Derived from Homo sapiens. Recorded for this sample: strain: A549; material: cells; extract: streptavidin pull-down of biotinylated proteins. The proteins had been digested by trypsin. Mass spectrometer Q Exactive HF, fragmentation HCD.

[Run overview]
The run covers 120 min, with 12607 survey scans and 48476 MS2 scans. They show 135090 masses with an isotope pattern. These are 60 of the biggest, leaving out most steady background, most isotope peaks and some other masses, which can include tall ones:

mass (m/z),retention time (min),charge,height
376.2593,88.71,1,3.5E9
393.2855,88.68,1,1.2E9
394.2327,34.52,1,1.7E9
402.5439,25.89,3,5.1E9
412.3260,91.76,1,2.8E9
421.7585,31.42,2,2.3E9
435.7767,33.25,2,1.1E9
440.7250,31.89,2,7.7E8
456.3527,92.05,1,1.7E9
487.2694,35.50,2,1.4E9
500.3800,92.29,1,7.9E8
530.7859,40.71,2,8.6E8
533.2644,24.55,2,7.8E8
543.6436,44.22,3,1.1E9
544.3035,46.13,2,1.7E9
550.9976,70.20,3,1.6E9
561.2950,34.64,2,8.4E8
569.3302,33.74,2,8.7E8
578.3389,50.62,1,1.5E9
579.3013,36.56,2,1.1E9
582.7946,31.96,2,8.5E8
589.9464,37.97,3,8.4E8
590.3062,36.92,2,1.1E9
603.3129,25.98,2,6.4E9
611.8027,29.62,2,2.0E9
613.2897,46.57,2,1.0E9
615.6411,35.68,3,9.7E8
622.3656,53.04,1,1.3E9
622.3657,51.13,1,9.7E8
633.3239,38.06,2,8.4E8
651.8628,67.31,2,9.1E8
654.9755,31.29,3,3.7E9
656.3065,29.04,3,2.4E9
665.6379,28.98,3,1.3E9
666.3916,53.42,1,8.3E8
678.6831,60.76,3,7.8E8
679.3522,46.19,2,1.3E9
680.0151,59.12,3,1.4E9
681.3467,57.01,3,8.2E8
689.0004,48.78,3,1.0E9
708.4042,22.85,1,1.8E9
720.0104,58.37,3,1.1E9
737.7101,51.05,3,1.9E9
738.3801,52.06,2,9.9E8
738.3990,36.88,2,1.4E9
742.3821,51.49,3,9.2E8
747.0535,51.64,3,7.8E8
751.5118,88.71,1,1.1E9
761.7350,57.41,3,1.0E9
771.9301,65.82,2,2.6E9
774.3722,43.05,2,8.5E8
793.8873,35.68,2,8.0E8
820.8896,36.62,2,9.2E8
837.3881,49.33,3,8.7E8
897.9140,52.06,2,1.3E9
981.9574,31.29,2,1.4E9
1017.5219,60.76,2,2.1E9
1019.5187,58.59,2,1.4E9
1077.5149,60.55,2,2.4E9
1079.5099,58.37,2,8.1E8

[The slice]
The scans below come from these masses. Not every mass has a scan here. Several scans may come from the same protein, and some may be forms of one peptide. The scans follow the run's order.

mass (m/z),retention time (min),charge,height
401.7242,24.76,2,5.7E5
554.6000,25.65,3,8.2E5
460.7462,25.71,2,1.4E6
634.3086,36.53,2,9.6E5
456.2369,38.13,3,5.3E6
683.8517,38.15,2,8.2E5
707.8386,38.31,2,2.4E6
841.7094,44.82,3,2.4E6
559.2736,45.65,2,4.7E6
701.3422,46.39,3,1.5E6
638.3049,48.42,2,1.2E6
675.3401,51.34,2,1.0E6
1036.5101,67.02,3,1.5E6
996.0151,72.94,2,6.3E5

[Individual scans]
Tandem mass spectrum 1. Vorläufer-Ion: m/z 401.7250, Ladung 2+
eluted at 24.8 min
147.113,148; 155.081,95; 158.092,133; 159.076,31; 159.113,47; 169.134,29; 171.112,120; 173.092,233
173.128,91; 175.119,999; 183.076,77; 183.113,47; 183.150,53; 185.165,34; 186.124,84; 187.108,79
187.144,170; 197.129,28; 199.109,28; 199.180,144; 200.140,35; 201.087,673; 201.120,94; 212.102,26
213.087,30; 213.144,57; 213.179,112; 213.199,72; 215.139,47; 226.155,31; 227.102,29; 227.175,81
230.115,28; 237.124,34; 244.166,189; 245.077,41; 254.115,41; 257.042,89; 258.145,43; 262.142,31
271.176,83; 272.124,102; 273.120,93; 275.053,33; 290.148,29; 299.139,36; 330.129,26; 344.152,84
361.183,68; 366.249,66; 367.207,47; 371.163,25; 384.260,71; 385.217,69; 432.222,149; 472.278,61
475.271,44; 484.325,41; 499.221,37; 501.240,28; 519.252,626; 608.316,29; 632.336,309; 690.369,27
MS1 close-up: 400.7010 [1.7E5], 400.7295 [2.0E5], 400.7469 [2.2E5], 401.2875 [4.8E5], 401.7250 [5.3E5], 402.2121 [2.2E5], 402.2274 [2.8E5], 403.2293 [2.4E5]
Fragment assignments: 175.119 (y1 +R), 290.148 (y2 +D), 361.183 (y3 +A), 432.222 (y4 +A), 519.252 (y5 +S), 632.336 (y6 +I), 171.112 (b2 +GI), 158.092 (y1-NH3), 273.120 (y2-NH3), 344.152 (y3-NH3), 501.240 (y5-H2O), 212.102 (int SAA-H2O), 230.115 (int SAA)
Leading candidate: GIISAADR
Match probability: 0.99
From: Uridine 5'-monophosphate synthase (UMPS, P11172)

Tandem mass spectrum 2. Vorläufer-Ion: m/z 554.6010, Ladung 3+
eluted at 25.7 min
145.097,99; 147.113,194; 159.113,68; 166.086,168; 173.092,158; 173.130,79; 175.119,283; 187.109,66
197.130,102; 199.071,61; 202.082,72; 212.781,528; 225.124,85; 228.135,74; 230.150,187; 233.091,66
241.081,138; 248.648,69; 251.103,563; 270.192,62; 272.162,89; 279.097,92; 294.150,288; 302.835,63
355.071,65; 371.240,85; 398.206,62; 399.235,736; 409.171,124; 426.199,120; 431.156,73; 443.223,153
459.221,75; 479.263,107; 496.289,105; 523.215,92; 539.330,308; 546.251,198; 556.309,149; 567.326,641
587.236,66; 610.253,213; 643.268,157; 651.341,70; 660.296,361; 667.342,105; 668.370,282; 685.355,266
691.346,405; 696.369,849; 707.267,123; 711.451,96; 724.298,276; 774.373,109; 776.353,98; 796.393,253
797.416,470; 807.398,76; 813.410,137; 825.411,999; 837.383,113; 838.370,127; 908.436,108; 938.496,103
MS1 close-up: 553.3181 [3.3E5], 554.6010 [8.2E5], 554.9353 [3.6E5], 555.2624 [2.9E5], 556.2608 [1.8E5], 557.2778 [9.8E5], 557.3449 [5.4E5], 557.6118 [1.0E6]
Fragment assignments: 147.113 (y1 +K), 294.150 (y2 +M[+15.9949]), 409.171 (y3 +D), 523.215 (y4 +N), 610.253 (y5 +S), 724.298 (y6 +N), 837.383 (y7 +L), 270.192 (b2 +RI), 399.235 (b3 +E), 496.289 (b4 +P), 248.648 (b4++), 567.326 (b5 +A), 696.369 (b6 +E), 825.411 (b7 +E), 938.496 (b8 +L), 230.150 (y2-CH4SO), 459.221 (y4-CH4SO), 546.251 (y5-CH4SO), 660.296 (y6-CH4SO), 707.267 (y6-NH3), 479.263 (b4-NH3), 807.398 (b7-H2O), 371.240 (a3), 539.330 (a5), 668.370 (a6), 797.416 (a7), 202.082 (int NS), 228.135 (int LN), 431.156 (int NSND)
Leading candidate: RIEPAEELNSNDM[+15.9949]K
Match probability: 0.99
From: Proliferation marker protein Ki-67 (MKI67, P46013)

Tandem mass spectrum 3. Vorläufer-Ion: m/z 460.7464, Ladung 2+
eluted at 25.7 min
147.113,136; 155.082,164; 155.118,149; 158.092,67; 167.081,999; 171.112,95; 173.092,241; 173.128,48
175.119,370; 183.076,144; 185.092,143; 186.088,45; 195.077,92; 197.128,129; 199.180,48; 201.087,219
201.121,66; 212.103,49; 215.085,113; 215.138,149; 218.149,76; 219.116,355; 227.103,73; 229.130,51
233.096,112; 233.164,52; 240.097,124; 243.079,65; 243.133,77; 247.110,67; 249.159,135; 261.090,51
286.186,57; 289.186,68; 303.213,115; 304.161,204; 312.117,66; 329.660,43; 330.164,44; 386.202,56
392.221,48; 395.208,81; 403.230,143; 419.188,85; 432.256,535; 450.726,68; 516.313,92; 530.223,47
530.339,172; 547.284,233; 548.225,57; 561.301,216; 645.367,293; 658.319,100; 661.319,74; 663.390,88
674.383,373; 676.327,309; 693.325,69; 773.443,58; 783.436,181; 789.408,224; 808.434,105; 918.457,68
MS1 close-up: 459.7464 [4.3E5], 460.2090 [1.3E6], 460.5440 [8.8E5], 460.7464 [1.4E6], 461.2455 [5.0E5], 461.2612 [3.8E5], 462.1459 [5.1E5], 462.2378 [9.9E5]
Fragment assignments: 175.119 (y1 +R), 432.256 (y4 +SVA), 561.301 (y5 +E), 674.383 (y6 +L), 247.110 (b2 +M[+15.9949]V), 158.092 (y1-NH3), 229.130 (y2-NH3), 219.116 (a2), 330.164 (int LES)
Leading candidate: M[+15.9949]VLESVAR
Match probability: 0.99
From: CDGSH iron-sulfur domain-containing protein 2 (CISD2, Q8N5K1)

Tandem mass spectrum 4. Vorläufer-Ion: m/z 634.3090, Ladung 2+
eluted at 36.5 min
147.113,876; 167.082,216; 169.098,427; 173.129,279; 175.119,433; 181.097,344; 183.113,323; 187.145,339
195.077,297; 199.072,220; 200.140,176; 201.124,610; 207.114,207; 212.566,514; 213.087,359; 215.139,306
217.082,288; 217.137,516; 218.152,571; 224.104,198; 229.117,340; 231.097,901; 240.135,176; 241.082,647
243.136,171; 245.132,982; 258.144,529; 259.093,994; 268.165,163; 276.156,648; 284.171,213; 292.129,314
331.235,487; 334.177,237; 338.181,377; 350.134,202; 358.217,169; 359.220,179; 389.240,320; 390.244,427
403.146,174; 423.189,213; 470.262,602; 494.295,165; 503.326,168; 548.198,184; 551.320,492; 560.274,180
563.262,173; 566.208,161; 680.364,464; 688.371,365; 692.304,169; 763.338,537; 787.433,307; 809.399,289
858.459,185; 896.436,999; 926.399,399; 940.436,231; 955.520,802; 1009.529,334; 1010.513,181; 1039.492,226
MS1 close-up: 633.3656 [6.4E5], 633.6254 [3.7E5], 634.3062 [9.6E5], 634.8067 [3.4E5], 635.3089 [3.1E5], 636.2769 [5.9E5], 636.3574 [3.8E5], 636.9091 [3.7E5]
Fragment assignments: 147.113 (y1 +K), 218.152 (y2 +A), 331.235 (y3 +L), 494.295 (y4 +Y), 551.320 (y5 +G), 680.364 (y6 +E), 809.399 (y7 +E), 896.436 (y8 +S), 1009.529 (y9 +L), 259.093 (b2 +EE), 200.140 (y2-H2O), 201.124 (y2-NH3), 241.082 (b2-H2O), 231.097 (a2), 334.177 (int GYL), 350.134 (int EGY), 403.146 (int SEEG)
Leading candidate: EELSEEGYLAK
Match probability: 0.99
From: DNA (cytosine-5)-methyltransferase 1 (DNMT1, P26358)

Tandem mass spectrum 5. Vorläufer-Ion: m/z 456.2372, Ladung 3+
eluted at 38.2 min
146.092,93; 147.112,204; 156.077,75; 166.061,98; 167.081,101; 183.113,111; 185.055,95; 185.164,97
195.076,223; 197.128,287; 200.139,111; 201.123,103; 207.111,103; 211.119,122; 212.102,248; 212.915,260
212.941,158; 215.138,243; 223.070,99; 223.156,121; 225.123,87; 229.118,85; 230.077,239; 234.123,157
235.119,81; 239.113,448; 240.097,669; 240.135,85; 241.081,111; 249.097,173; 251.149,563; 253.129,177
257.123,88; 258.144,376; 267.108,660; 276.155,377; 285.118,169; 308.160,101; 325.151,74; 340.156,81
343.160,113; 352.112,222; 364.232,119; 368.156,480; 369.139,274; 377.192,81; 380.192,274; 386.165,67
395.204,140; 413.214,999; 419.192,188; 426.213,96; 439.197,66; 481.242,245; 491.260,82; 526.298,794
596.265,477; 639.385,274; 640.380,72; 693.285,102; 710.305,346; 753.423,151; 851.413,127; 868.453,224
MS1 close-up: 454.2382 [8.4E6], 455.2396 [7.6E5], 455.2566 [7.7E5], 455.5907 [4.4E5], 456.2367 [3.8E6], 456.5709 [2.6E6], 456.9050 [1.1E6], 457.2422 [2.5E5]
Fragment assignments: 147.112 (y1 +K), 276.155 (y2 +E), 413.214 (y3 +H), 207.111 (y3++), 526.298 (y4 +L), 639.385 (y5 +L), 753.423 (y6 +N), 868.453 (y7 +D), 257.123 (b2 +QQ), 386.165 (b3 +E), 258.144 (y2-H2O), 395.204 (y3-H2O), 426.213 (y7-NH3++), 239.113 (b2-H2O), 240.097 (b2-NH3), 368.156 (b3-H2O), 369.139 (b3-NH3), 481.242 (b4-H2O), 596.265 (b5-H2O), 710.305 (b6-H2O), 201.123 (int LD-CO), 223.156 (int LH-CO), 229.118 (int LD), 230.077 (int DN), 249.097 (int HE-H2O), 251.149 (int LH), 267.108 (int HE), 343.160 (int LDN), 364.232 (int LLH), 380.192 (int LHE)
Leading candidate: QQELDNLLHEK
Match probability: 0.99
From: Transducin beta-like protein 3 (TBL3, Q12788)

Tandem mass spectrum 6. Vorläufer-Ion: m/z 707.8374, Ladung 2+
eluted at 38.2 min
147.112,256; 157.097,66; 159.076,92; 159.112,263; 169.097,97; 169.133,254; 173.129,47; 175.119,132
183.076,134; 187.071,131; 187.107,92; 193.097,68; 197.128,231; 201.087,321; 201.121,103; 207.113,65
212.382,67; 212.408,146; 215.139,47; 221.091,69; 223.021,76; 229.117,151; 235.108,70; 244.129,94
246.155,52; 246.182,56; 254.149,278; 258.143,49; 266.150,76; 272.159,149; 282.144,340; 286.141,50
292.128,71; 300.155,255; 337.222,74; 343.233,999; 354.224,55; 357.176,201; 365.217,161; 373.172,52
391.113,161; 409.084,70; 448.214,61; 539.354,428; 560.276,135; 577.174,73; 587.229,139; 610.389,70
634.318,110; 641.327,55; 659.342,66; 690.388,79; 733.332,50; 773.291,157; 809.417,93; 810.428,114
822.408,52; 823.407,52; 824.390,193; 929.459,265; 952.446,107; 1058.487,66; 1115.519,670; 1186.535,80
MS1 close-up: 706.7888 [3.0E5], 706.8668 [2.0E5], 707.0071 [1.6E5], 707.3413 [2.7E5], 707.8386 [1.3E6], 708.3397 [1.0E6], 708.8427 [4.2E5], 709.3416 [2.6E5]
Fragment assignments: 175.119 (y1 +R), 448.214 (y4 +SEG), 634.318 (y6 +SV), 824.390 (y7 +W[+3.9949]), 952.446 (y8 +Q), 1115.519 (y9 +Y), 1186.535 (y10 +A), 229.117 (b2 +VE), 300.155 (b3 +A), 282.144 (b3-H2O), 201.121 (a2), 272.159 (a3), 373.172 (int VSEG)
Leading candidate: VEAYQW[+3.9949]SVSEGR
Match probability: 0.90
From: Phospholipase A-2-activating protein (PLAA, Q9Y263)

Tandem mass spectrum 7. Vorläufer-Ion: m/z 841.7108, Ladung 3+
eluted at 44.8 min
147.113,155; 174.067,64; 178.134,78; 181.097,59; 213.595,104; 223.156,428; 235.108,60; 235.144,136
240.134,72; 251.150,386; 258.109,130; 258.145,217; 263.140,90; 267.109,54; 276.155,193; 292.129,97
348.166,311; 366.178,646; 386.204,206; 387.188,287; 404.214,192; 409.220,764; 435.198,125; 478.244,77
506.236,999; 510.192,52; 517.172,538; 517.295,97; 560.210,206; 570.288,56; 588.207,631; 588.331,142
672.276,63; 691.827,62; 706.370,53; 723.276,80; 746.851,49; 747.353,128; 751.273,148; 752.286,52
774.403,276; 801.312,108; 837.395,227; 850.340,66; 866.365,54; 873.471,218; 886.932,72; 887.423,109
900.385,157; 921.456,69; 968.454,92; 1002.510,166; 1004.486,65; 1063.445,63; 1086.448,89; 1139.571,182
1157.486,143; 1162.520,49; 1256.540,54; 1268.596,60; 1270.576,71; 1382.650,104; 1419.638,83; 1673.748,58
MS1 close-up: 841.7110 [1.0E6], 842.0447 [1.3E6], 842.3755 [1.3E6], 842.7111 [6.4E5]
Fragment assignments: 147.113 (y1 +K), 276.155 (y2 +E), 404.214 (y3 +Q), 517.295 (y4 +I), 588.331 (y5 +A), 774.403 (y7 +GE), 873.471 (y8 +V), 1002.510 (y9 +E), 1139.571 (y10 +H), 570.288 (y10++), 837.395 (y14++), 251.150 (b2 +HI), 366.178 (b3 +D), 258.145 (y2-H2O), 386.204 (y3-H2O), 387.188 (y3-NH3), 746.851 (y13-H2O++), 747.353 (y13-NH3++), 348.166 (b3-H2O), 866.365 (b14-H2O++), 223.156 (a2), 235.108 (int AY), 258.109 (int QE), 267.109 (int HE)
Leading candidate: HIDCAYFYENQHEVGEAIQEK
Match probability: 0.99
From: Aldo-keto reductase family 1 member B15 (AKR1B15, C9JRZ8)

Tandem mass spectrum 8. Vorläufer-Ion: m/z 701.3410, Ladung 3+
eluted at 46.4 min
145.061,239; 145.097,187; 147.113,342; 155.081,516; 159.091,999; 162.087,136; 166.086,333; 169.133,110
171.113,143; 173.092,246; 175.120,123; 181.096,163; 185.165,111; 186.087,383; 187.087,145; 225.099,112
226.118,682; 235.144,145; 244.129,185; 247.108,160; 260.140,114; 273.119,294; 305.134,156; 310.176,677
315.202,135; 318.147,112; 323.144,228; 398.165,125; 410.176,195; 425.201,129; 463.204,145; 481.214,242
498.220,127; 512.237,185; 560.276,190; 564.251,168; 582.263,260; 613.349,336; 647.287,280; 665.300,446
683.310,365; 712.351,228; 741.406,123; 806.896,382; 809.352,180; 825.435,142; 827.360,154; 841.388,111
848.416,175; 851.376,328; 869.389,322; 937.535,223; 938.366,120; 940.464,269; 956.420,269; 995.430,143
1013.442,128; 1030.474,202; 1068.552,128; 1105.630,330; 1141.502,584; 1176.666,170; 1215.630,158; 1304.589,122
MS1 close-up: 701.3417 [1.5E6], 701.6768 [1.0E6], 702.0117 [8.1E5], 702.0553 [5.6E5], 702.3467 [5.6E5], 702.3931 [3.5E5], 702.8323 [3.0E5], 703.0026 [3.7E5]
Fragment assignments: 147.113 (y1 +K), 310.176 (y2 +Y), 425.201 (y3 +D), 512.237 (y4 +S), 712.351 (y6 +SL), 825.435 (y7 +I), 940.464 (y8 +D), 1068.552 (y9 +K), 1215.630 (y10 +F), 806.896 (y14++), 173.092 (b2 +AT), 244.129 (b3 +A), 155.081 (b2-H2O), 226.118 (b3-H2O), 869.389 (b9-H2O), 145.097 (a2), 318.147 (int AVM[+15.9949]), 398.165 (int PDGQ)
Leading candidate: ATAVM[+15.9949]PDGQFKDISLSDYK
Match probability: 0.99
From: Peroxiredoxin-1 (PRDX1, Q06830)

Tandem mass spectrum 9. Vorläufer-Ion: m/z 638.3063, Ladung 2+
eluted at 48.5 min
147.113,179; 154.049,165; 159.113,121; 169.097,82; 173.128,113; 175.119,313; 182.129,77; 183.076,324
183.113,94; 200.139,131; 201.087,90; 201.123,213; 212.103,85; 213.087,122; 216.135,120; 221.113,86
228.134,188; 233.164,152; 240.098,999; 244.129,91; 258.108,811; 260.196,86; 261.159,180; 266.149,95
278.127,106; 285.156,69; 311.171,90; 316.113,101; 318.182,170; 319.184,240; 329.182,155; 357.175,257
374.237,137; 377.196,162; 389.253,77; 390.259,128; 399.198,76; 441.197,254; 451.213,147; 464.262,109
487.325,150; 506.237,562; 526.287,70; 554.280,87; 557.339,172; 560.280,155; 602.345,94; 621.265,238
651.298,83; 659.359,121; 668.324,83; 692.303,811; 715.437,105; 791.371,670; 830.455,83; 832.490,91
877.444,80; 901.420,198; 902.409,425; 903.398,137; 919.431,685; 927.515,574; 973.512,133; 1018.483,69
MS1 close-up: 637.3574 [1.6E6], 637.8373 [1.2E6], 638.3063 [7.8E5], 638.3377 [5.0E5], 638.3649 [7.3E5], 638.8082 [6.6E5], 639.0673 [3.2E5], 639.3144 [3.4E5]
Fragment assignments: 175.119 (y1 +R), 278.127 (y2 +C), 377.196 (y3 +V), 506.237 (y4 +E), 621.265 (y5 +D), 692.303 (y6 +A), 791.371 (y7 +V), 919.431 (y8 +Q), 201.087 (b2 +[+42.0106]-AS), 258.108 (b3 +G), 357.175 (b4 +V), 901.420 (y8-H2O), 902.409 (y8-NH3), 451.213 (y8-H2O++), 183.076 (b2-H2O), 240.098 (b3-H2O), 329.182 (a4), 200.139 (int VQ-CO), 228.134 (int VQ), 244.129 (int SGV), 285.156 (int GVQ), 316.113 (int ADE)
Leading candidate: [+42.0106]-ASGVQVADEVCR
Match probability: 0.99
From: Destrin (DSTN, P60981)

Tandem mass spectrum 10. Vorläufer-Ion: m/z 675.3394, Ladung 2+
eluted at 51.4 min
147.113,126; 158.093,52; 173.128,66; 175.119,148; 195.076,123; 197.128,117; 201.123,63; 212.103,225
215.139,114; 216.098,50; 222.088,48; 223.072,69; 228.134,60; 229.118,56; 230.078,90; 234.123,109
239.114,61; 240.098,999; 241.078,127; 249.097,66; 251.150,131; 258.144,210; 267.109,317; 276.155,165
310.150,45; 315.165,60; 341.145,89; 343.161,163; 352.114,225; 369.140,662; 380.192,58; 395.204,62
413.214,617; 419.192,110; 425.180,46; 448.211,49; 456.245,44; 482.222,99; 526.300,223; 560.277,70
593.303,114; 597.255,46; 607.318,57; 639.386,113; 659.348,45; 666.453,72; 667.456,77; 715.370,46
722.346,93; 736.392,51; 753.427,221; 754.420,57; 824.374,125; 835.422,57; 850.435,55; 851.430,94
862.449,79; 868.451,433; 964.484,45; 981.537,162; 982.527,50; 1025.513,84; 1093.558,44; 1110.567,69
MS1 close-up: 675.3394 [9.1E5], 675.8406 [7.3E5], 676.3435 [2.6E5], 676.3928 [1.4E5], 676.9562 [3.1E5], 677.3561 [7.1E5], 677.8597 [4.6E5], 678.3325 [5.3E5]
Compared with scan 5, this peptide measures about 17.03 Da lighter. The peaks in common include scan 5's y1, y2, y3, y4, y5, y6 and y7. Moved by the same mass: that scan's b2 to 240.098, b3 to 369.140.
Fragment assignments: 147.113 (y1 +K), 276.155 (y2 +E), 413.214 (y3 +H), 526.300 (y4 +L), 639.386 (y5 +L), 753.427 (y6 +N), 868.451 (y7 +D), 981.537 (y8 +L), 1110.567 (y9 +E), 240.098 (b2 +[-17.0265]-QQ), 369.140 (b3 +E), 482.222 (b4 +L), 597.255 (b5 +D), 824.374 (b7 +NL), 258.144 (y2-H2O), 395.204 (y3-H2O), 736.392 (y6-NH3), 850.435 (y7-H2O), 851.430 (y7-NH3), 1093.558 (y9-NH3), 222.088 (b2-H2O), 223.072 (b2-NH3), 352.114 (b3-NH3), 212.103 (a2), 341.145 (a3), 201.123 (int LD-CO), 228.134 (int NL), 229.118 (int LD), 230.078 (int DN), 239.114 (int HE-CO), 249.097 (int HE-H2O), 251.150 (int LH), 267.109 (int HE), 343.161 (int LDN), 380.192 (int LHE), 456.245 (int LDNL)
Leading candidate: [-17.0265]-QQELDNLLHEK
Match probability: 0.99
From: Transducin beta-like protein 3 (TBL3, Q12788)

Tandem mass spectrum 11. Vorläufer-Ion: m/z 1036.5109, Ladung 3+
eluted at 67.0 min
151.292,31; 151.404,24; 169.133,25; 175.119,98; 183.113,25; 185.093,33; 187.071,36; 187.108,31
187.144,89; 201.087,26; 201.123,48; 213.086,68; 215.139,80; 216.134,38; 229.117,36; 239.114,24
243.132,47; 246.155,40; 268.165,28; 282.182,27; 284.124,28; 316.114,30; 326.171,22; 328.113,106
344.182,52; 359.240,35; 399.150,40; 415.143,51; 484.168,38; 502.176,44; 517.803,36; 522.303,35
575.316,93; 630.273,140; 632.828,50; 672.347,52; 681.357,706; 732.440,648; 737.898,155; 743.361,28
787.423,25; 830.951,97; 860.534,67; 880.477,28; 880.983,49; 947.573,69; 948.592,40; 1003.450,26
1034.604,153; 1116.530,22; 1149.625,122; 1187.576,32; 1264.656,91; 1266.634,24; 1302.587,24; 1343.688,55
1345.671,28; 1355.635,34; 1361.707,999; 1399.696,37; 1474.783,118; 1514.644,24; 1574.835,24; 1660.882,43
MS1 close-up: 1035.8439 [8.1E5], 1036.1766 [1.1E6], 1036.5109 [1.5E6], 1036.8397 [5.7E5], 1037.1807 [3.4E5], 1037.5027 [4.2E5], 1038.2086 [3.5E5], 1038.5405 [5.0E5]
Fragment assignments: 175.119 (y1 +R), 246.155 (y2 +A), 359.240 (y3 +L), 522.303 (y4 +Y), 732.440 (y6 +PL), 860.534 (y7 +K), 947.573 (y8 +S), 1034.604 (y9 +S), 517.803 (y9++), 1149.625 (y10 +D), 575.316 (y10++), 1264.656 (y11 +D), 632.828 (y11++), 1361.707 (y12 +P), 681.357 (y12++), 1474.783 (y13 +I), 737.898 (y13++), 1660.882 (y15 +SV), 830.951 (y15++), 880.477 (y16++ +V), 1343.688 (y12-H2O), 672.347 (y12-H2O++), 185.093 (int PD-CO), 187.071 (int DA), 187.108 (int VS), 187.144 (int TL-CO), 201.087 (int AE), 201.123 (int ID-CO), 213.086 (int PD), 215.139 (int TL), 216.134 (int SK), 229.117 (int ID), 243.132 (int LE), 316.114 (int DAE), 326.171 (int IPD), 328.113 (int PDD), 344.182 (int ETL), 415.143 (int PDDS), 502.176 (int PDDSS), 630.273 (int PDDSSK), 880.983 (y16++ iso1)
Leading candidate: VCIDAETLEVGDCVSVIPDDSSKPLYLAR
Match probability: 0.99
From: DNA (cytosine-5)-methyltransferase 1 (DNMT1, P26358)

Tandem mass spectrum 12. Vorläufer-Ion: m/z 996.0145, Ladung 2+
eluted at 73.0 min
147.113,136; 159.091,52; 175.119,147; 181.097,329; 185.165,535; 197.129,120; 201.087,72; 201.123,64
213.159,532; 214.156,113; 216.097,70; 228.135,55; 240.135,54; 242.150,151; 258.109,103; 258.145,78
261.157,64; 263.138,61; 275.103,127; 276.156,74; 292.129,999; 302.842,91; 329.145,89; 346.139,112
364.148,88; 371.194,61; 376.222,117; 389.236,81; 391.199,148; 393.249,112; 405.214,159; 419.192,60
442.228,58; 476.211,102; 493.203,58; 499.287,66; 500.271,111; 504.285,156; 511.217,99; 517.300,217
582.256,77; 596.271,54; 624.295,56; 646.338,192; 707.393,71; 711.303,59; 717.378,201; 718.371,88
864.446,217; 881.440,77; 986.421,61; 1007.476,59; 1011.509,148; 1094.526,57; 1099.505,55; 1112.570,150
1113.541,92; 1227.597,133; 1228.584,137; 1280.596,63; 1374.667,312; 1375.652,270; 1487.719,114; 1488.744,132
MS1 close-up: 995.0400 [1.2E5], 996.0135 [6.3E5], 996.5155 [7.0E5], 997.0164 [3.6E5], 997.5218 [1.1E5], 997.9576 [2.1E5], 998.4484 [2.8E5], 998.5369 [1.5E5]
Fragment assignments: 147.113 (y1 +K), 276.156 (y2 +E), 389.236 (y3 +I), 517.300 (y4 +Q), 646.338 (y5 +E), 717.378 (y6 +A), 864.446 (y7 +F), 1011.509 (y8 +F), 1112.570 (y9 +T), 1227.597 (y10 +D), 1374.667 (y11 +F), 1487.719 (y12 +I), 213.159 (b2 +LV), 376.222 (b3 +Y), 504.285 (b4 +Q), 258.145 (y2-H2O), 499.287 (y4-H2O), 500.271 (y4-NH3), 881.440 (y14-NH3++), 185.165 (a2), 201.087 (int AE), 214.156 (int QI-CO), 242.150 (int QI), 258.109 (int EQ), 263.138 (int VY), 292.129 (int YQ), 329.145 (int AEQ), 346.139 (int FDT-H2O), 364.148 (int FDT), 371.194 (int EQI), 391.199 (int VYQ), 405.214 (int YQI), 442.228 (int AEQI), 476.211 (int FAEQ), 511.217 (int FDTF)
Leading candidate: LVYQIFDTFFAEQIEK
Match probability: 0.99
From: DNA (cytosine-5)-methyltransferase 1 (DNMT1, P26358)

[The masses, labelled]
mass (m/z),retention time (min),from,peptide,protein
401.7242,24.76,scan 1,GIISAADR,UMPS
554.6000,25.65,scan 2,RIEPAEELNSNDM[+15.9949]K,MKI67
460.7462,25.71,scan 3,M[+15.9949]VLESVAR,CISD2
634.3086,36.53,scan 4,EELSEEGYLAK,DNMT1
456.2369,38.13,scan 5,QQELDNLLHEK,TBL3
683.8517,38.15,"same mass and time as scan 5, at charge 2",QQELDNLLHEK,TBL3
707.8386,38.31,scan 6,VEAYQW[+3.9949]SVSEGR,PLAA
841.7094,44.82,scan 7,HIDCAYFYENQHEVGEAIQEK,AKR1B15
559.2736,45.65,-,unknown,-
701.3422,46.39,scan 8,ATAVM[+15.9949]PDGQFKDISLSDYK,PRDX1
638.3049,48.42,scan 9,[+42.0106]-ASGVQVADEVCR,DSTN
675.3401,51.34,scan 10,[-17.0265]-QQELDNLLHEK,TBL3
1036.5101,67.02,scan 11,VCIDAETLEVGDCVSVIPDDSSKPLYLAR,DNMT1
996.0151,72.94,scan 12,LVYQIFDTFFAEQIEK,DNMT1

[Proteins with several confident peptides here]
- Scans 4, 11 and 12: 3 peptides of DNA (cytosine-5)-methyltransferase 1 (DNMT1, P26358). These scans cover residues 71-81, 623-638 and 750-778 of its 1616 residues.